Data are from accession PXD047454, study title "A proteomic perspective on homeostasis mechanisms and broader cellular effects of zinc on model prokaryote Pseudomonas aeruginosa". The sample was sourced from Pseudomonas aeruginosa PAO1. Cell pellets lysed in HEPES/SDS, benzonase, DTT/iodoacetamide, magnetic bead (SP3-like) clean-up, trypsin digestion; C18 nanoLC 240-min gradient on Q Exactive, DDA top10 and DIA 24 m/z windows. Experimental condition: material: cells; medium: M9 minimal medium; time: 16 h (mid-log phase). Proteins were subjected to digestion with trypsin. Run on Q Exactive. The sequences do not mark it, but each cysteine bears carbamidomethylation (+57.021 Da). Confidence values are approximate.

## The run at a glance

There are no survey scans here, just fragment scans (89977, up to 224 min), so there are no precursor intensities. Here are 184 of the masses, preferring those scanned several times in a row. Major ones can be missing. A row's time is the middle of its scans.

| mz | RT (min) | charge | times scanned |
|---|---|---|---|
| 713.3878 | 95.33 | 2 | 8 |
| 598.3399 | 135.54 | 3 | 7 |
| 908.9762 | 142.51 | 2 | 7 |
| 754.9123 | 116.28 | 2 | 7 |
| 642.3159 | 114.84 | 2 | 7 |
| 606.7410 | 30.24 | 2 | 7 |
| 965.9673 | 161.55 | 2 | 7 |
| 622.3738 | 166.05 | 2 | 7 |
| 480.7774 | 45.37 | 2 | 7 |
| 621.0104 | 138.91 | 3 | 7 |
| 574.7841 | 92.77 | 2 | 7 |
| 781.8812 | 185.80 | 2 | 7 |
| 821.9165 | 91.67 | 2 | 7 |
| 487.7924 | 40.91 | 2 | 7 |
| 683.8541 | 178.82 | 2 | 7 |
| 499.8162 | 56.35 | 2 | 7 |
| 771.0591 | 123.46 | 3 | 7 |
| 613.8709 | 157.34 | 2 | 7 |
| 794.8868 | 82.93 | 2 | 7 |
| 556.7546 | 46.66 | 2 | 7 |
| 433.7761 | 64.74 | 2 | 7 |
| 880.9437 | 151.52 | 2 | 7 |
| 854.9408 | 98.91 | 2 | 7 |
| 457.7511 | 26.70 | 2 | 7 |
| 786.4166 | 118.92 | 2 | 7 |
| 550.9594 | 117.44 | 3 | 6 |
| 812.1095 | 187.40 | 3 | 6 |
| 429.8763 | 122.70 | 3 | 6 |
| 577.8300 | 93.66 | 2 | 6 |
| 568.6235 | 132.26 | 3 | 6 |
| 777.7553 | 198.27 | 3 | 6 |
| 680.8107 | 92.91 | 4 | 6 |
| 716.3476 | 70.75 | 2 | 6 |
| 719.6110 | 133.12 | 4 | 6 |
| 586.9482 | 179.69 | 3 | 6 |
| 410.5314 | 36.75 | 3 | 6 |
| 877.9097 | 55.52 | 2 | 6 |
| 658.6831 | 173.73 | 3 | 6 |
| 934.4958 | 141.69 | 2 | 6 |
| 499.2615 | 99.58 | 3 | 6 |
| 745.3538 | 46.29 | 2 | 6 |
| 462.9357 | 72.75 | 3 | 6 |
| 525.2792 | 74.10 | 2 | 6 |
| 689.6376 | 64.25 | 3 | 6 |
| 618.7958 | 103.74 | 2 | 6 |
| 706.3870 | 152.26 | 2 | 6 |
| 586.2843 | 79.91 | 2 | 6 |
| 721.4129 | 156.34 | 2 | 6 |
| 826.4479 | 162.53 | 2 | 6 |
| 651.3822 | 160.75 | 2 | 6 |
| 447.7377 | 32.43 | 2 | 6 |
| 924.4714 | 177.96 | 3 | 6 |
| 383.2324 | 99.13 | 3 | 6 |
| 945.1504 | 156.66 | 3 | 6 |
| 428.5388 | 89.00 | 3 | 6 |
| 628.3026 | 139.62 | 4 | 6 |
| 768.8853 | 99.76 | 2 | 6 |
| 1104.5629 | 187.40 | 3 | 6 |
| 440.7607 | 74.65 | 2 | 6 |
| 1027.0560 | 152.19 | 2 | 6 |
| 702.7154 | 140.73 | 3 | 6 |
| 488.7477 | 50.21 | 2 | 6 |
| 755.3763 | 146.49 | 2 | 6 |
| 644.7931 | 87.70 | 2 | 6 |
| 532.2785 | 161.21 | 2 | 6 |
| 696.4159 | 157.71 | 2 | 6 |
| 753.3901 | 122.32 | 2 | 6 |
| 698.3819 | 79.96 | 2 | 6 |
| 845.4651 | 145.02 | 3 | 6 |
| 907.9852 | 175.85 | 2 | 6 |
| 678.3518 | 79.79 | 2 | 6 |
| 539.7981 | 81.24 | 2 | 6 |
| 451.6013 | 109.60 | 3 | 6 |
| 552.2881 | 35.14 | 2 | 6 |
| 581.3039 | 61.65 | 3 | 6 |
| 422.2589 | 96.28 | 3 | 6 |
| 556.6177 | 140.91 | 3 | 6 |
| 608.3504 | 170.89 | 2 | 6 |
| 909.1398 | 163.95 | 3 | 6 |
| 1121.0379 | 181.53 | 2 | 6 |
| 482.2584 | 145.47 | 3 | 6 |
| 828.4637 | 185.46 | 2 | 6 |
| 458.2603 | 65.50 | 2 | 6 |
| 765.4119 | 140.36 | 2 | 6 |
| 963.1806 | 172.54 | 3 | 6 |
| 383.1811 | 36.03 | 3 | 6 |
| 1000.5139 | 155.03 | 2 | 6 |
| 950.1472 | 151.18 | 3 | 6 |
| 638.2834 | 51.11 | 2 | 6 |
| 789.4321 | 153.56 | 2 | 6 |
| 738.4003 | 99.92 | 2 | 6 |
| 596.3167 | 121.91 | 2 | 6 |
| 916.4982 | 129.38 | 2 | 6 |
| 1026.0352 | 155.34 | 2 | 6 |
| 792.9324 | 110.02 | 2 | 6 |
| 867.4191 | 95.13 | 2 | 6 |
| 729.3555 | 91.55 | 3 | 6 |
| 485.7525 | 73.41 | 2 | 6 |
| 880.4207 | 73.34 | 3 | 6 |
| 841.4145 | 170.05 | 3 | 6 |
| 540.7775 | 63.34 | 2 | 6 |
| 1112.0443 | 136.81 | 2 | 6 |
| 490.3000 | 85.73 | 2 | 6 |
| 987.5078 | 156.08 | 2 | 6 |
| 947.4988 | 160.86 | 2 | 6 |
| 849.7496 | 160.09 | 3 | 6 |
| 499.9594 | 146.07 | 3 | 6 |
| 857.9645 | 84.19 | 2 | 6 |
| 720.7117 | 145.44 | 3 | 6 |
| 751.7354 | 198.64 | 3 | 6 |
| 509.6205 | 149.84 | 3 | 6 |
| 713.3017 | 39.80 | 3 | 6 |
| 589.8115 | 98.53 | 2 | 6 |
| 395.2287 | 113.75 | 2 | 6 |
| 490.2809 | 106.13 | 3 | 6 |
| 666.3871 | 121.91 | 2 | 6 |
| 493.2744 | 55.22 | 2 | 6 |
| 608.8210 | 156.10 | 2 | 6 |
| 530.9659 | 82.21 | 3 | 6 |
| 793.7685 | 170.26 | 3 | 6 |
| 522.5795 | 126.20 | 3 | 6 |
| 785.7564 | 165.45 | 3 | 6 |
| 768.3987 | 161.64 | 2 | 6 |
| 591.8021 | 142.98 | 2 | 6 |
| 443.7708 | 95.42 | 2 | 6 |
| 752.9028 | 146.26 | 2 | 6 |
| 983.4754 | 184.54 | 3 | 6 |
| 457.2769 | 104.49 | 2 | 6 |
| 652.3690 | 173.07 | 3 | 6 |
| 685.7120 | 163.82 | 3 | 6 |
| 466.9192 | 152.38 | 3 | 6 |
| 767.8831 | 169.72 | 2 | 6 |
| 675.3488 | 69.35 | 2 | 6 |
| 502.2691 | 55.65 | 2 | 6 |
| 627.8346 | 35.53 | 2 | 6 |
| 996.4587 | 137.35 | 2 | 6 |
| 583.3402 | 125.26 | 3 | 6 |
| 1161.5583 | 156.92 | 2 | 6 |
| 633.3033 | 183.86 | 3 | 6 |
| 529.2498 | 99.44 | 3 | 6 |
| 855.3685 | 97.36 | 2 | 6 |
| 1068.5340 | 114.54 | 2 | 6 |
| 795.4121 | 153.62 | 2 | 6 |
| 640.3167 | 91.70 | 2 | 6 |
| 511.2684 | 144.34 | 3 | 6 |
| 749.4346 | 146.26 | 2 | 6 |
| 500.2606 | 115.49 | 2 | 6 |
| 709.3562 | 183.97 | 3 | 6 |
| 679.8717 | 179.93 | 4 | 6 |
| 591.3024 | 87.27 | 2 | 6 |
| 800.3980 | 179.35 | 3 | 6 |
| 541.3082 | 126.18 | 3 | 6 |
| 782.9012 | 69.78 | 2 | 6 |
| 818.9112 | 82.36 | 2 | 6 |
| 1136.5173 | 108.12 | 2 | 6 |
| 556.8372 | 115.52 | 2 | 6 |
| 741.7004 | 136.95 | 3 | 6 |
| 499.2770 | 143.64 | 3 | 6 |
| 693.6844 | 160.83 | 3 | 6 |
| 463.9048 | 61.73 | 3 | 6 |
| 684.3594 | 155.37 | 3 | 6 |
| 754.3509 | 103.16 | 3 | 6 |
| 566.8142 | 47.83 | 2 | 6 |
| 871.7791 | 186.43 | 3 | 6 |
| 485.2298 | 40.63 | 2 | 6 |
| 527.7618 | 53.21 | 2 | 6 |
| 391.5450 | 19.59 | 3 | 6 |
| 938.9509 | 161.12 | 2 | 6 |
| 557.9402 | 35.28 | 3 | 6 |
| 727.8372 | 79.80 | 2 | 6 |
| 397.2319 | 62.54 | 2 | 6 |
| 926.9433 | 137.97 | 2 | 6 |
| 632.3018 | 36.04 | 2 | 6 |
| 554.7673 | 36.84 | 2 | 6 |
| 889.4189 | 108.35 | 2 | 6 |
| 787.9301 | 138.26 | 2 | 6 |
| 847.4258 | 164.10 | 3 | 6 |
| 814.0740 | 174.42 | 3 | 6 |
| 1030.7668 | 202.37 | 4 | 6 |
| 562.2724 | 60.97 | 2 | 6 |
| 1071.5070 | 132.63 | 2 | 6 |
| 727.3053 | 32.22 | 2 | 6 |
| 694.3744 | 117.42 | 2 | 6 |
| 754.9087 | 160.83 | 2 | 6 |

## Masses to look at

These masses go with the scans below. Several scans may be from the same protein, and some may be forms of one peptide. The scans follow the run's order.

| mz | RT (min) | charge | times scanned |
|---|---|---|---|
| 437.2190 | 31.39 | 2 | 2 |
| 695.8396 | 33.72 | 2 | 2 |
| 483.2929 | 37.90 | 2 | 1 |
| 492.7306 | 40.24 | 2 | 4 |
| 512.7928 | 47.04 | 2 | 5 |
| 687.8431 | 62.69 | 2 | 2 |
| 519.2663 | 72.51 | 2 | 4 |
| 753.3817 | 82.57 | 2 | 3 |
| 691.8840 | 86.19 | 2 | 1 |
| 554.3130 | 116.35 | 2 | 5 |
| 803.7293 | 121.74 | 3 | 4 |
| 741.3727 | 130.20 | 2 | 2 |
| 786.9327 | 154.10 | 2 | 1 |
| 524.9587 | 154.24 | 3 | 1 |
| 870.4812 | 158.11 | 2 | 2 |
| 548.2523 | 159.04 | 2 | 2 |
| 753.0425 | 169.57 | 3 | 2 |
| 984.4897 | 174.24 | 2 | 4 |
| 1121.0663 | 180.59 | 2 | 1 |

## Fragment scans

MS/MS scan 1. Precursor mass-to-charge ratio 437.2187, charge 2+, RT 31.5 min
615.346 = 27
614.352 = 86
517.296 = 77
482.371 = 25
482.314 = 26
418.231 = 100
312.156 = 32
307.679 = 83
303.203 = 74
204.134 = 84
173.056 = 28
Candidate sequences:
1) GDSPVDVGK, probability 0.99
Fragment assignments: b_2 (173.056), y_2 (204.134), y_3 (303.203), y_6(2+) (307.679), int(PVD) (312.156), y_4 (418.231), y_5 (517.296), y_6 (614.352)

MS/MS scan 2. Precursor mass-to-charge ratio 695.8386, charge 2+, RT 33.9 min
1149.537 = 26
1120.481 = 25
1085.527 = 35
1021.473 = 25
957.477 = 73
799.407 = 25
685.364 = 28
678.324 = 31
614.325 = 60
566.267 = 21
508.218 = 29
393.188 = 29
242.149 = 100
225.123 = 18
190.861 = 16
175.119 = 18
Candidate sequences:
1) LQQGTNAAVDAM[+15.9949]R, probability 0.99
Fragment assignments: y_1 (175.119), b_2-NH3 (225.123), b_2 (242.149), y_3 (393.188), y_4 (508.218), y_11-H2O(2+) (566.267), y_6-CH4SO (614.325), y_6 (678.324), y_7-CH4SO (685.364), y_8-CH4SO (799.407), y_10-CH4SO (957.477), y_10 (1021.473), y_11-CH4SO (1085.527), y_11 (1149.537)

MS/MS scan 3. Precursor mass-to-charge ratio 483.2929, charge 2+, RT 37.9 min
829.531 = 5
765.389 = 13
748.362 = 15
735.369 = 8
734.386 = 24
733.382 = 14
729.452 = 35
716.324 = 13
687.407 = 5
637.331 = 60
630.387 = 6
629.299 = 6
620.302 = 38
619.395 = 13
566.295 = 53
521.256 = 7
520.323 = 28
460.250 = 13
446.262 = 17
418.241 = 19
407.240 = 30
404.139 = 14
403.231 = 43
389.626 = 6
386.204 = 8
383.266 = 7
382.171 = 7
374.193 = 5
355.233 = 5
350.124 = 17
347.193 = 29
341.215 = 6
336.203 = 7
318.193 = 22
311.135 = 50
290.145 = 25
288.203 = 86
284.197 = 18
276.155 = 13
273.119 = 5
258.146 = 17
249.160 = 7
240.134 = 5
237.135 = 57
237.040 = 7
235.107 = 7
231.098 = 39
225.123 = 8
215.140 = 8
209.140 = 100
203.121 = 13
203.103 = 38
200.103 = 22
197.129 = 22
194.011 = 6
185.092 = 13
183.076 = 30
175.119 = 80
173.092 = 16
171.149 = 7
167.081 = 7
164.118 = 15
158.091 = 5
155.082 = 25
Candidate sequences:
1) HVVAIVAEK, probability 0.99
Fragment assignments: a_2 (209.140), b_2 (237.135), y_2-H2O (258.146), y_2 (276.155), int(VAI) (284.197), b_3-H2O (318.193), b_3 (336.203), y_3 (347.193), int(AIVA) (355.233), int(VVAI) (383.266), b_4 (407.240), y_4 (446.262), b_5 (520.323), b_6 (619.395), y_6 (630.387), y_7 (729.452)
Apparently also in the isolation window: EAQAYIDR (2+), giving y_1 (175.119), y_2 (290.145), y_3 (403.231), y_4 (566.295), y_5 (637.331), y_6 (765.389)

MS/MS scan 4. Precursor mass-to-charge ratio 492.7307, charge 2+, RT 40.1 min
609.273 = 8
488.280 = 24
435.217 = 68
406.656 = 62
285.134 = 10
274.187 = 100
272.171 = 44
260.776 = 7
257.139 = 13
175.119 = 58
Candidate sequences:
1) HFPDTDPR, probability 0.60
Fragment assignments: y_1 (175.119), a_2 (257.139), y_2 (272.171), b_2 (285.134)

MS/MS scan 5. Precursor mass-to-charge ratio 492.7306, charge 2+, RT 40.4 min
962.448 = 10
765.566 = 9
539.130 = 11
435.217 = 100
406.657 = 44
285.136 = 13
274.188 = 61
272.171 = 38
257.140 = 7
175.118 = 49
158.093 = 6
Candidate sequences:
1) HFPDTDPR, probability 0.65
Fragment assignments: y_1-NH3 (158.093), y_1 (175.118), a_2 (257.140), y_2 (272.171), b_2 (285.136)

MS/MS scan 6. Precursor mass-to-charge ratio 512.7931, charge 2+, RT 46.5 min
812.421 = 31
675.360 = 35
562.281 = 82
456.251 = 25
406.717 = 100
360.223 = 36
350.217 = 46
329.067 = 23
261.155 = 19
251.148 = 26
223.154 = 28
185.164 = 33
Candidate sequences:
1) IVHISDVGGK, probability 0.99
Fragment assignments: a_2 (185.164), int(HI-CO) (223.154), int(HI) (251.148), y_3 (261.155), b_3 (350.217), y_4 (360.223), y_8(2+) (406.717), y_9(2+) (456.251), y_6 (562.281), y_7 (675.360), y_8 (812.421)

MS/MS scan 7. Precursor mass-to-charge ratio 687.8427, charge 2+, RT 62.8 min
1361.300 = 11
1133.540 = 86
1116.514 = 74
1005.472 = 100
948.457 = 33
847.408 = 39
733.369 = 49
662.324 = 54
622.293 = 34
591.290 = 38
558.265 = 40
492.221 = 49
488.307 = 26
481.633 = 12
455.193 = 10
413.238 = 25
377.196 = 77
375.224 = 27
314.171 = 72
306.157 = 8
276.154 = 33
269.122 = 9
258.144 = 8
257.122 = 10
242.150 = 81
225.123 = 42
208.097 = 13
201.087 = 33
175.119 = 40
Relative to scan 2, the neutral mass is about 15.99 Da lighter. Recurring here: that scan's b_2 and y_1. Shifted by that mass: scan 2's y_3 to 377.196, y_4 to 492.221, y_6 to 662.324, y_10 to 1005.472, y_11 to 1133.540.
Candidate sequences:
1) LQQGTNAAVDAMR, probability 0.99
Fragment assignments: y_1 (175.119), b_2-NH3 (225.123), b_2 (242.150), int(QQ) (257.122), y_2 (306.157), y_3 (377.196), y_4 (492.221), y_11-H2O(2+) (558.265), y_5 (591.290), y_12-H2O(2+) (622.293), y_6 (662.324), y_7 (733.369), y_8 (847.408), y_9 (948.457), y_10 (1005.472), y_11-NH3 (1116.514), y_11 (1133.540)

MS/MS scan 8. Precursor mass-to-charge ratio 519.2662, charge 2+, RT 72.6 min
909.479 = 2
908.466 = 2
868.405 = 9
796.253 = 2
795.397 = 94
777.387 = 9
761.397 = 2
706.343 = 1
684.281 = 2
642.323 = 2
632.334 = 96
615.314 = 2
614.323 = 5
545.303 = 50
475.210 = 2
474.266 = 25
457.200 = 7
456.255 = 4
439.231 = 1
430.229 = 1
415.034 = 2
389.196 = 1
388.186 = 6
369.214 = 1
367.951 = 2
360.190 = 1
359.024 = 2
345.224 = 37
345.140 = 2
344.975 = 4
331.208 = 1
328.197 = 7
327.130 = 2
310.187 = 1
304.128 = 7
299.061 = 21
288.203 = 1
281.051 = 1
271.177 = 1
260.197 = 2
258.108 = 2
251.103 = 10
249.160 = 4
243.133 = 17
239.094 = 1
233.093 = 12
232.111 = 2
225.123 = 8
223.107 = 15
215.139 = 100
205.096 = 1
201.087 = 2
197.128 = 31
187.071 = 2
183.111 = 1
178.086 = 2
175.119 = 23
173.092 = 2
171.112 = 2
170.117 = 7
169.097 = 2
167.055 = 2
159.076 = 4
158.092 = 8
Candidate sequences:
1) EIYSAEGLR, probability 0.99
Fragment assignments: y_1-NH3 (158.092), int(SA) (159.076), int(GL) (171.112), int(AE-CO) (173.092), y_1 (175.119), int(EG) (187.071), int(AE) (201.087), a_2 (215.139), int(YS-CO) (223.107), b_2-H2O (225.123), int(YS-H2O) (233.093), b_2 (243.133), int(YS) (251.103), int(AEG) (258.108), y_2-NH3 (271.177), y_2 (288.203), y_3-NH3 (328.197), int(SAEG) (345.140), y_3 (345.224), b_3-H2O (388.186), y_7-H2O(2+) (389.196), y_4-H2O (456.255), y_4 (474.266), y_5 (545.303), y_6-H2O (614.323), y_6-NH3 (615.314), y_6 (632.334), y_7-H2O (777.387), y_7 (795.397)

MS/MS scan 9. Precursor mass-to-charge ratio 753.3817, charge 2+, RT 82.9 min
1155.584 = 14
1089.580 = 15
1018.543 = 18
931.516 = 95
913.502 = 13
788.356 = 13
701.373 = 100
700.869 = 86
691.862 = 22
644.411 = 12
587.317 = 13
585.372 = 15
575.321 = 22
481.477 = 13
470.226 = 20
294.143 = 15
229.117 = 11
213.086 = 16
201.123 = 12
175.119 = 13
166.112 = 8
Candidate sequences: unidentified

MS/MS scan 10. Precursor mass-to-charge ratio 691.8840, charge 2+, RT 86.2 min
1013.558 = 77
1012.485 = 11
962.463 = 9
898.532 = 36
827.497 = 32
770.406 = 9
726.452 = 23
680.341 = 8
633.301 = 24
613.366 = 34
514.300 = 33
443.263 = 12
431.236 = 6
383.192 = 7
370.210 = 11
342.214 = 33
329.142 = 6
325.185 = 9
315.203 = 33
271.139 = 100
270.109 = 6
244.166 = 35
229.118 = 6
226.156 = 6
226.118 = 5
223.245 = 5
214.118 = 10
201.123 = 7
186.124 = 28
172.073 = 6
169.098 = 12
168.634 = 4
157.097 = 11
Candidate sequences:
1) VGNVDATIVAQAPK, probability 0.99
Fragment assignments: b_2 (157.097), int(AP) (169.098), int(GN) (172.073), int(NV-CO) (186.124), int(NV) (214.118), y_2-H2O (226.156), y_2 (244.166), b_3 (271.139), y_3 (315.203), a_4 (342.214), b_4 (370.210), y_4 (443.263), y_5 (514.300), y_6 (613.366), y_7 (726.452), b_8 (770.406), y_8 (827.497), y_9 (898.532), y_10 (1013.558)

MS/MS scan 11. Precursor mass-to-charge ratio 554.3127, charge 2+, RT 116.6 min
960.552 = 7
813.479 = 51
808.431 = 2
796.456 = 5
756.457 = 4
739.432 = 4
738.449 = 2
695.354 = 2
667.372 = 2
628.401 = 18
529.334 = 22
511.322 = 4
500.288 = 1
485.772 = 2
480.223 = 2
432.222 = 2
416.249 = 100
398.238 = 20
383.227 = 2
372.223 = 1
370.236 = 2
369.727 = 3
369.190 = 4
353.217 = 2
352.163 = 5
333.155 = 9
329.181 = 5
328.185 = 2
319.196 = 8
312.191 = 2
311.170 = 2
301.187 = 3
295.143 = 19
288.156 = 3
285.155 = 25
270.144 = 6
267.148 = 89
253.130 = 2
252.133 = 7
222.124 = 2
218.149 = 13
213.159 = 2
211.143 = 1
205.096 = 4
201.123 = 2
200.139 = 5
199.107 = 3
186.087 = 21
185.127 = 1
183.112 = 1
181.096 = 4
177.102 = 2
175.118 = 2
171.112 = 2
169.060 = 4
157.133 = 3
Candidate sequences:
1) FFGQVLPTAK, probability 0.99
Fragment assignments: int(PT-CO) (171.112), int(FG-CO) (177.102), int(PT-H2O) (181.096), int(GQ) (186.087), int(PT) (199.107), y_2-H2O (200.139), y_2-NH3 (201.123), int(FG) (205.096), int(LP) (211.143), int(VL) (213.159), y_2 (218.149), int(PTA-H2O) (252.133), a_2 (267.148), int(PTA) (270.144), int(GQV) (285.155), b_2 (295.143), y_3-H2O (301.187), int(LPT) (312.191), y_3 (319.196), int(FGQ) (333.155), b_3 (352.163), y_7-H2O(2+) (369.727), int(LPTA) (383.227), y_4-H2O (398.238), y_4 (416.249), int(FGQV) (432.222), b_4 (480.223), y_5-H2O (511.322), y_5 (529.334), y_6 (628.401), y_7-H2O (738.449), y_7-NH3 (739.432), y_7 (756.457), y_8-NH3 (796.456), y_8 (813.479), y_9 (960.552)

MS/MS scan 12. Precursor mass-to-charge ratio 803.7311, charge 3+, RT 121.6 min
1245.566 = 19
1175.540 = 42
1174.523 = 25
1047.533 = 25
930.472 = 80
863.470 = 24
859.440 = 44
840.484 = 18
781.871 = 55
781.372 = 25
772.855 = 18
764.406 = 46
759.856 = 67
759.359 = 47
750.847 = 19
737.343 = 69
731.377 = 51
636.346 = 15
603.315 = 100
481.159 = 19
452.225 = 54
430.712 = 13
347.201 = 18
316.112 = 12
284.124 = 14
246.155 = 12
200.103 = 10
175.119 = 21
Candidate sequences:
1) SVHQIAGAVDSVADEAQQGAQTAR, probability 0.99
Fragment assignments: y_1 (175.119), int(AQ) (200.103), y_2 (246.155), int(ADE) (316.112), y_3 (347.201), b_4 (452.225), y_6 (603.315), b_6 (636.346), y_7 (731.377), b_8 (764.406), y_8 (859.440), b_9 (863.470), y_9 (930.472), b_11-H2O (1047.533), y_11 (1174.523), y_12 (1245.566)

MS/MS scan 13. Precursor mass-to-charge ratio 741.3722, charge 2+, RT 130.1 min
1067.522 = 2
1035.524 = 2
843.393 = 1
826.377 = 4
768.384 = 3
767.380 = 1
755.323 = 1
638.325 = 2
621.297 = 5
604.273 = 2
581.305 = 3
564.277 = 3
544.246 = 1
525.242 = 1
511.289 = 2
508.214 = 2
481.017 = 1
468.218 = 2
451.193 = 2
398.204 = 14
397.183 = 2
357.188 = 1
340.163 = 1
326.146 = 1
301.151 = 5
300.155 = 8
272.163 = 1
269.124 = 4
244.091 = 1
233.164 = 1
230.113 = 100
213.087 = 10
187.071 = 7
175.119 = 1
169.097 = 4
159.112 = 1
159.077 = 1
Candidate sequences:
1) GELFGPGNAQLPAPN, probability 0.99
Fragment assignments: a_2 (159.077), int(PA) (169.097), b_2 (187.071), y_2-NH3 (213.087), y_2 (230.113), int(PGN) (269.124), a_3 (272.163), b_3 (300.155), y_3 (301.151), int(GPGN) (326.146), int(PGNA) (340.163), y_4 (398.204), int(PGNAQ) (468.218), y_5 (511.289), int(PGNAQL) (581.305), b_9-NH3 (826.377), b_9 (843.393), y_11 (1035.524), b_11-NH3 (1067.522)

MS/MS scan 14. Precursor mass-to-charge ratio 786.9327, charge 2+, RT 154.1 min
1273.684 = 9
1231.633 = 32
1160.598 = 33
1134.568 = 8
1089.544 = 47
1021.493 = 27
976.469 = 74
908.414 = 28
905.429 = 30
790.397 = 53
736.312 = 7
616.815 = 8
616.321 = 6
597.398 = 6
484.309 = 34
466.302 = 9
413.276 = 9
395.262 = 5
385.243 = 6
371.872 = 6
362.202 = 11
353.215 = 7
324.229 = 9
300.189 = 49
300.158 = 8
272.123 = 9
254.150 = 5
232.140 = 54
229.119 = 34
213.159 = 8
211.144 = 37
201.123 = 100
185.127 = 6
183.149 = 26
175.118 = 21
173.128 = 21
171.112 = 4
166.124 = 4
Candidate sequences:
1) SLVLAIADGTVSVDGR, probability 0.99
Fragment assignments: a_2 (173.128), y_1 (175.118), int(LA) (185.127), b_2 (201.123), int(LV) (213.159), y_2 (232.140), int(VDG) (272.123), b_3 (300.189), b_4-H2O (395.262), b_4 (413.276), b_5-H2O (466.302), b_5 (484.309), b_6 (597.398), y_8 (790.397), y_9 (905.429), y_10 (976.469), y_11 (1089.544), y_12 (1160.598), y_13 (1273.684)
Apparently also in the isolation window: DLLPLIEGCTVNTK (2+), giving b_2 (229.119), y_3 (362.202), y_8 (908.414), y_9 (1021.493), y_11 (1231.633)

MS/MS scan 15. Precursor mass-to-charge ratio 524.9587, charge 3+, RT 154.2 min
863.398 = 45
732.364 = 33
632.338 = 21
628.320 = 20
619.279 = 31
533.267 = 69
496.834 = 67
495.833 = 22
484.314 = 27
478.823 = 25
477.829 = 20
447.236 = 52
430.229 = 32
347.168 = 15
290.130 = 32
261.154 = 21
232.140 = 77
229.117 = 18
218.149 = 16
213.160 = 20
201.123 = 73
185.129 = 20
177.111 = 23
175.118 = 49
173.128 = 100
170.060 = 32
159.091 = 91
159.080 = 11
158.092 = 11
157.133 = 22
Same neutral mass as scan 14, in a different charge state and at about the same time. Recurring here: scan 14's b_2, b_5, y_1 and y_2.
Candidate sequences:
1) SLVLAIADGTVSVDGR, probability 0.90
Fragment assignments: int(LA-CO) (157.133), y_1-NH3 (158.092), a_2 (173.128), y_1 (175.118), int(LA) (185.129), b_2 (201.123), int(LV) (213.160), y_2 (232.140), y_3 (347.168), b_5 (484.314), y_5 (533.267), y_6 (632.338)

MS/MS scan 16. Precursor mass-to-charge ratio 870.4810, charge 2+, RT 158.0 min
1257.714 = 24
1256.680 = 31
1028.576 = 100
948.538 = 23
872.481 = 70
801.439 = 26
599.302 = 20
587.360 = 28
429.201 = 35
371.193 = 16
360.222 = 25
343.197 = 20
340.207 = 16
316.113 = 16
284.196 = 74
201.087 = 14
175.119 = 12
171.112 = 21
Candidate sequences:
1) GLIAEDLGVAVDQVNVK, probability 0.99
Fragment assignments: b_2 (171.112), int(AE) (201.087), b_3 (284.196), int(AED) (316.113), y_3-NH3 (343.197), y_3 (360.222), b_6 (599.302), y_7 (801.439), y_8 (872.481), y_10 (1028.576), y_12 (1256.680)

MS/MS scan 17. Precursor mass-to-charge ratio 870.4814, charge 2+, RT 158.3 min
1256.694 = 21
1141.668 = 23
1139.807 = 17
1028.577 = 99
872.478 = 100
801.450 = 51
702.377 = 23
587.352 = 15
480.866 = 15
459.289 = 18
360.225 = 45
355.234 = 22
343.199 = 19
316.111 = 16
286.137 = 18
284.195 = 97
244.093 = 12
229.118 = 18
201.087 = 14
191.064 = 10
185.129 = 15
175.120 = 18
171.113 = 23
The same precursor as scan 16 and at about the same time. The peaks in common include that scan's b_2, b_3, y_3, y_7, y_8, y_10 and y_12.
Candidate sequences:
1) GLIAEDLGVAVDQVNVK, probability 0.99
Fragment assignments: b_2 (171.113), int(IA) (185.129), int(AE) (201.087), int(DL) (229.118), int(DQ) (244.093), b_3 (284.195), int(AED) (316.111), y_3-NH3 (343.199), b_4 (355.234), y_3 (360.225), y_4 (459.289), y_5 (587.352), y_6 (702.377), y_7 (801.450), y_8 (872.478), y_10 (1028.577), y_11 (1141.668), y_12 (1256.694)

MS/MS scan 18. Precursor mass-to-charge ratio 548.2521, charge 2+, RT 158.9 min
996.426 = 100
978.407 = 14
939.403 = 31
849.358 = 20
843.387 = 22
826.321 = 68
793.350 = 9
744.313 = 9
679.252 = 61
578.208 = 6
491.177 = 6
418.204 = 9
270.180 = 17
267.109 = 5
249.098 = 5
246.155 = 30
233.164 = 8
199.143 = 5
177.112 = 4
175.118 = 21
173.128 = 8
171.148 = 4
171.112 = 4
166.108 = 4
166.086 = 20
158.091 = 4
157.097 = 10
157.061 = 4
Candidate sequences:
1) VGLFTSTDSF, carrying a sodium ion in place of a proton (+21.982 Da) at an undetermined site, probability 0.90
Fragment assignments: b_2 (157.097), y_1 (166.086), int(GL) (171.112), b_3 (270.180), y_4 (491.177), y_5 (578.208), y_6 (679.252), y_7 (826.321), b_8 (843.387), y_8 (939.403), y_9-H2O (978.407), y_9 (996.426)

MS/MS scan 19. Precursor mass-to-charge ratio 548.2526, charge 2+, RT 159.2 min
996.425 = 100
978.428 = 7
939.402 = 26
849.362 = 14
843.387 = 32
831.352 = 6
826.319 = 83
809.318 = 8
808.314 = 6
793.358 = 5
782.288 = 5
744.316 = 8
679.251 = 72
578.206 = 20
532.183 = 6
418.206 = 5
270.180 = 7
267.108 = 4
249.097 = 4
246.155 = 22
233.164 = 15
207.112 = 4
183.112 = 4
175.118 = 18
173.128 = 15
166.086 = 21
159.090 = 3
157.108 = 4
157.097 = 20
The same precursor as scan 18 and at about the same time. The peaks in common include that scan's b_3, b_8, y_1, y_5, y_6, y_7, y_8 and y_9.
Candidate sequences:
1) VGLFTSTDSF + a sodium ion in place of a proton (+21.982 Da) (site open), probability 0.90
Fragment assignments: b_2 (157.097), y_1 (166.086), b_3 (270.180), y_5 (578.206), y_6 (679.251), y_7-H2O (808.314), y_7 (826.319), b_8 (843.387), y_8 (939.402), y_9 (996.425)

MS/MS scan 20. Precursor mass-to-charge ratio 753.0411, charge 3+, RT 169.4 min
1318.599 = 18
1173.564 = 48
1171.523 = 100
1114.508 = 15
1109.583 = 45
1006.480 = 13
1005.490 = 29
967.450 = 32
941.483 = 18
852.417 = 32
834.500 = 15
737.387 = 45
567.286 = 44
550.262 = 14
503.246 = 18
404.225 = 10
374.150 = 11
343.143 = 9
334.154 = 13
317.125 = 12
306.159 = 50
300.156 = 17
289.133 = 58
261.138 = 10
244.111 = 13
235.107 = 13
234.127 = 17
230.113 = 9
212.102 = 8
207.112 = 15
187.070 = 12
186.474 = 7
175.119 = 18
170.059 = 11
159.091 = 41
Against scan 13, the neutral mass is about 775.37 Da heavier. The peaks in common include scan 13's b_2 and b_3. Shifted by that mass: that scan's y_2 to 1005.490 (y_8 here), y_4 to 1173.564 (y_10 here).
Candidate sequences:
1) GELFGPGNAQLPAPNMLM[+15.9949]IDR, probability 0.85
Fragment assignments: y_1 (175.119), b_2 (187.070), b_3 (300.156), y_8(2+) (503.246), y_4 (550.262), y_8-CH4SO (941.483), y_8 (1005.490), y_10-CH4SO (1109.583), y_10 (1173.564)
Apparently also in the isolation window: WFGFDDGIYSAAR (2+), giving b_2 (334.154), y_4 (404.225), y_5 (567.286), y_8 (852.417), y_9 (967.450), y_10 (1114.508), y_12 (1318.599)

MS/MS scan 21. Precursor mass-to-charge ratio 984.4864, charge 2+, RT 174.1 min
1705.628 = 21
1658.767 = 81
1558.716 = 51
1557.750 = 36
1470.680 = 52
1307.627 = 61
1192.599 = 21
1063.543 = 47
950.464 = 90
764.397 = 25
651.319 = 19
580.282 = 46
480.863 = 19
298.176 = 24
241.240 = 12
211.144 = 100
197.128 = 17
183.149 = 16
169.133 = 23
Candidate sequences:
1) LPVTSYDELGELAGSFNR, probability 0.99
Fragment assignments: int(PV-CO) (169.133), a_2 (183.149), int(PV) (197.128), b_2 (211.144), int(PVT) (298.176), y_5 (580.282), y_6 (651.319), y_7 (764.397), y_9 (950.464), y_10 (1063.543), y_11 (1192.599), y_12 (1307.627), y_13 (1470.680), y_15 (1658.767)

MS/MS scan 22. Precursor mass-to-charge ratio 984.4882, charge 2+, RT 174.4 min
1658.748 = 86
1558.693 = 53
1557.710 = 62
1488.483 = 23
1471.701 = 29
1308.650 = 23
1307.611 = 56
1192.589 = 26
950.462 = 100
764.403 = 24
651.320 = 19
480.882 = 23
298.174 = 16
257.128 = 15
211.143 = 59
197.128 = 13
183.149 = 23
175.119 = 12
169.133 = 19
Same precursor as scan 21 and at about the same time. Recurring here: scan 21's b_2, y_6, y_7, y_9, y_11, y_12 and y_15.
Candidate sequences:
1) LPVTSYDELGELAGSFNR, probability 0.99
Fragment assignments: int(PV-CO) (169.133), y_1 (175.119), a_2 (183.149), int(PV) (197.128), b_2 (211.143), int(PVT) (298.174), y_6 (651.320), y_7 (764.403), y_9 (950.462), y_11 (1192.589), y_12 (1307.611), y_14 (1557.710), y_15 (1658.748)

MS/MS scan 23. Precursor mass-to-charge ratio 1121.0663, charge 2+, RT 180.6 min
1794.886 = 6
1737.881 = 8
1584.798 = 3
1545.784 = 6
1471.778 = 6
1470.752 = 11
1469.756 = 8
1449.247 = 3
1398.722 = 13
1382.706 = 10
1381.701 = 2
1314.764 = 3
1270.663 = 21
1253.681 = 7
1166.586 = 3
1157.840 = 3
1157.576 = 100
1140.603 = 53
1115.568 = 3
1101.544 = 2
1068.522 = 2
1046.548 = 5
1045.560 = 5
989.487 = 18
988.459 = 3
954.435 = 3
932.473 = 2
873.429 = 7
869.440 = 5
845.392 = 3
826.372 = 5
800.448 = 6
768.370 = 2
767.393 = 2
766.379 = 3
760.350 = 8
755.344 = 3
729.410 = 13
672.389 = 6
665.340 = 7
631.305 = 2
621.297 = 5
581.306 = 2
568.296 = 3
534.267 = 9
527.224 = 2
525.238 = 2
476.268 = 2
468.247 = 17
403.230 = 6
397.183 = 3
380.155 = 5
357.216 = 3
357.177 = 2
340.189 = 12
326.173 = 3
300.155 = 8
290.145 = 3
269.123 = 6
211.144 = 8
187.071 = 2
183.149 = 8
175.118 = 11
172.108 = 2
Relative to scan 20, the neutral mass is about 15.98 Da lighter. The peaks in common include scan 20's b_2, b_3 and y_1. Moved by the same mass: scan 20's y_4 to 534.267, y_8 to 989.487, y_10 to 1157.576.
Candidate sequences:
1) GELFGPGNAQLPAPNMLMIDR, probability 0.99
Fragment assignments: y_1 (175.118), int(LP-CO) (183.149), b_2 (187.071), int(LP) (211.144), int(PGN) (269.123), y_2 (290.145), b_3 (300.155), y_3 (403.230), y_4 (534.267), int(PGNAQL) (581.306), b_9-NH3 (826.372), y_16(2+) (869.440), b_10-NH3 (954.435), y_8 (989.487), y_10 (1157.576), y_11 (1270.663), y_12-NH3 (1381.701), y_12 (1398.722), y_13 (1469.756), y_13 M+1 (1470.752), y_16 (1737.881), y_17 (1794.886)
Apparently also in the isolation window: DLPLEQYEIPGWAGPVTVEK (2+), giving y_4 (476.268), b_5 (568.296), y_6 (672.389), y_7 (729.410), y_8 (800.448), b_8 (988.459), b_9 (1101.544), y_11 (1140.603), y_12 (1253.681), y_14 (1545.784)

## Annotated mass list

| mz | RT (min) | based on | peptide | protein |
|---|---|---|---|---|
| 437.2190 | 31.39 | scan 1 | GDSPVDVGK | ctpM |
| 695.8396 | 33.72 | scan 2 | LQQGTNAAVDAM[+15.9949]R | ctpM |
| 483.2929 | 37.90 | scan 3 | HVVAIVAEK | ispF |
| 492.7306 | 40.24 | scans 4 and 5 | HFPDTDPR (uncertain) | ispF, if the peptide is right |
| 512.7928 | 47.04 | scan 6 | IVHISDVGGK | fabA |
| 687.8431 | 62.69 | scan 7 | LQQGTNAAVDAMR | ctpM |
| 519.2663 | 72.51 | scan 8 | EIYSAEGLR | fabA |
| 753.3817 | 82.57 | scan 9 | no label | - |
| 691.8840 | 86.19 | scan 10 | VGNVDATIVAQAPK | ispF |
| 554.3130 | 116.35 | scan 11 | FFGQVLPTAK | fabA |
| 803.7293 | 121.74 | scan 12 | SVHQIAGAVDSVADEAQQGAQTAR | ctpM |
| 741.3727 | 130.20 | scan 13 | GELFGPGNAQLPAPN | fabA |
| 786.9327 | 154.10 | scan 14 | SLVLAIADGTVSVDGR | fabA |
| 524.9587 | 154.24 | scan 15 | SLVLAIADGTVSVDGR | fabA |
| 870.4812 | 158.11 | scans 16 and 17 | GLIAEDLGVAVDQVNVK | ispF |
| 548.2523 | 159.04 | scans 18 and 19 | VGLFTSTDSF, carrying a sodium ion in place of a proton (+21.982 Da) at an undetermined site | fabA |
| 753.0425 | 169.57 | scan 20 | GELFGPGNAQLPAPNMLM[+15.9949]IDR | fabA |
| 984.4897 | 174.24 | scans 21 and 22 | LPVTSYDELGELAGSFNR | ctpM |
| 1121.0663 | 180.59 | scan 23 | GELFGPGNAQLPAPNMLMIDR | fabA |

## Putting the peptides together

- Scans 1, 2, 7, 12, 21 and 22: 4 peptides of Methyl-accepting chemotaxis protein CtpM (ctpM, Q9I0I6). These scans cover residues 113-121, 257-274, 454-466 and 520-543 of its 561 residues.
- Scans 3, 10, 16 and 17: 3 peptides of 2-C-methyl-D-erythritol 2,4-cyclodiphosphate synthase (ispF, P57708). These scans cover residues 79-87, 91-104 and 114-130 of its 157 residues. Scans 4 and 5 may belong here too.
- Scans 6, 8, 11, 13, 14, 15, 18, 19, 20 and 23: 7 peptides of 3-hydroxydecanoyl-[acyl-carrier-protein] dehydratase (fabA, O33877). These scans cover residues 18-48, 113-122 and 137-171 of its 171 residues.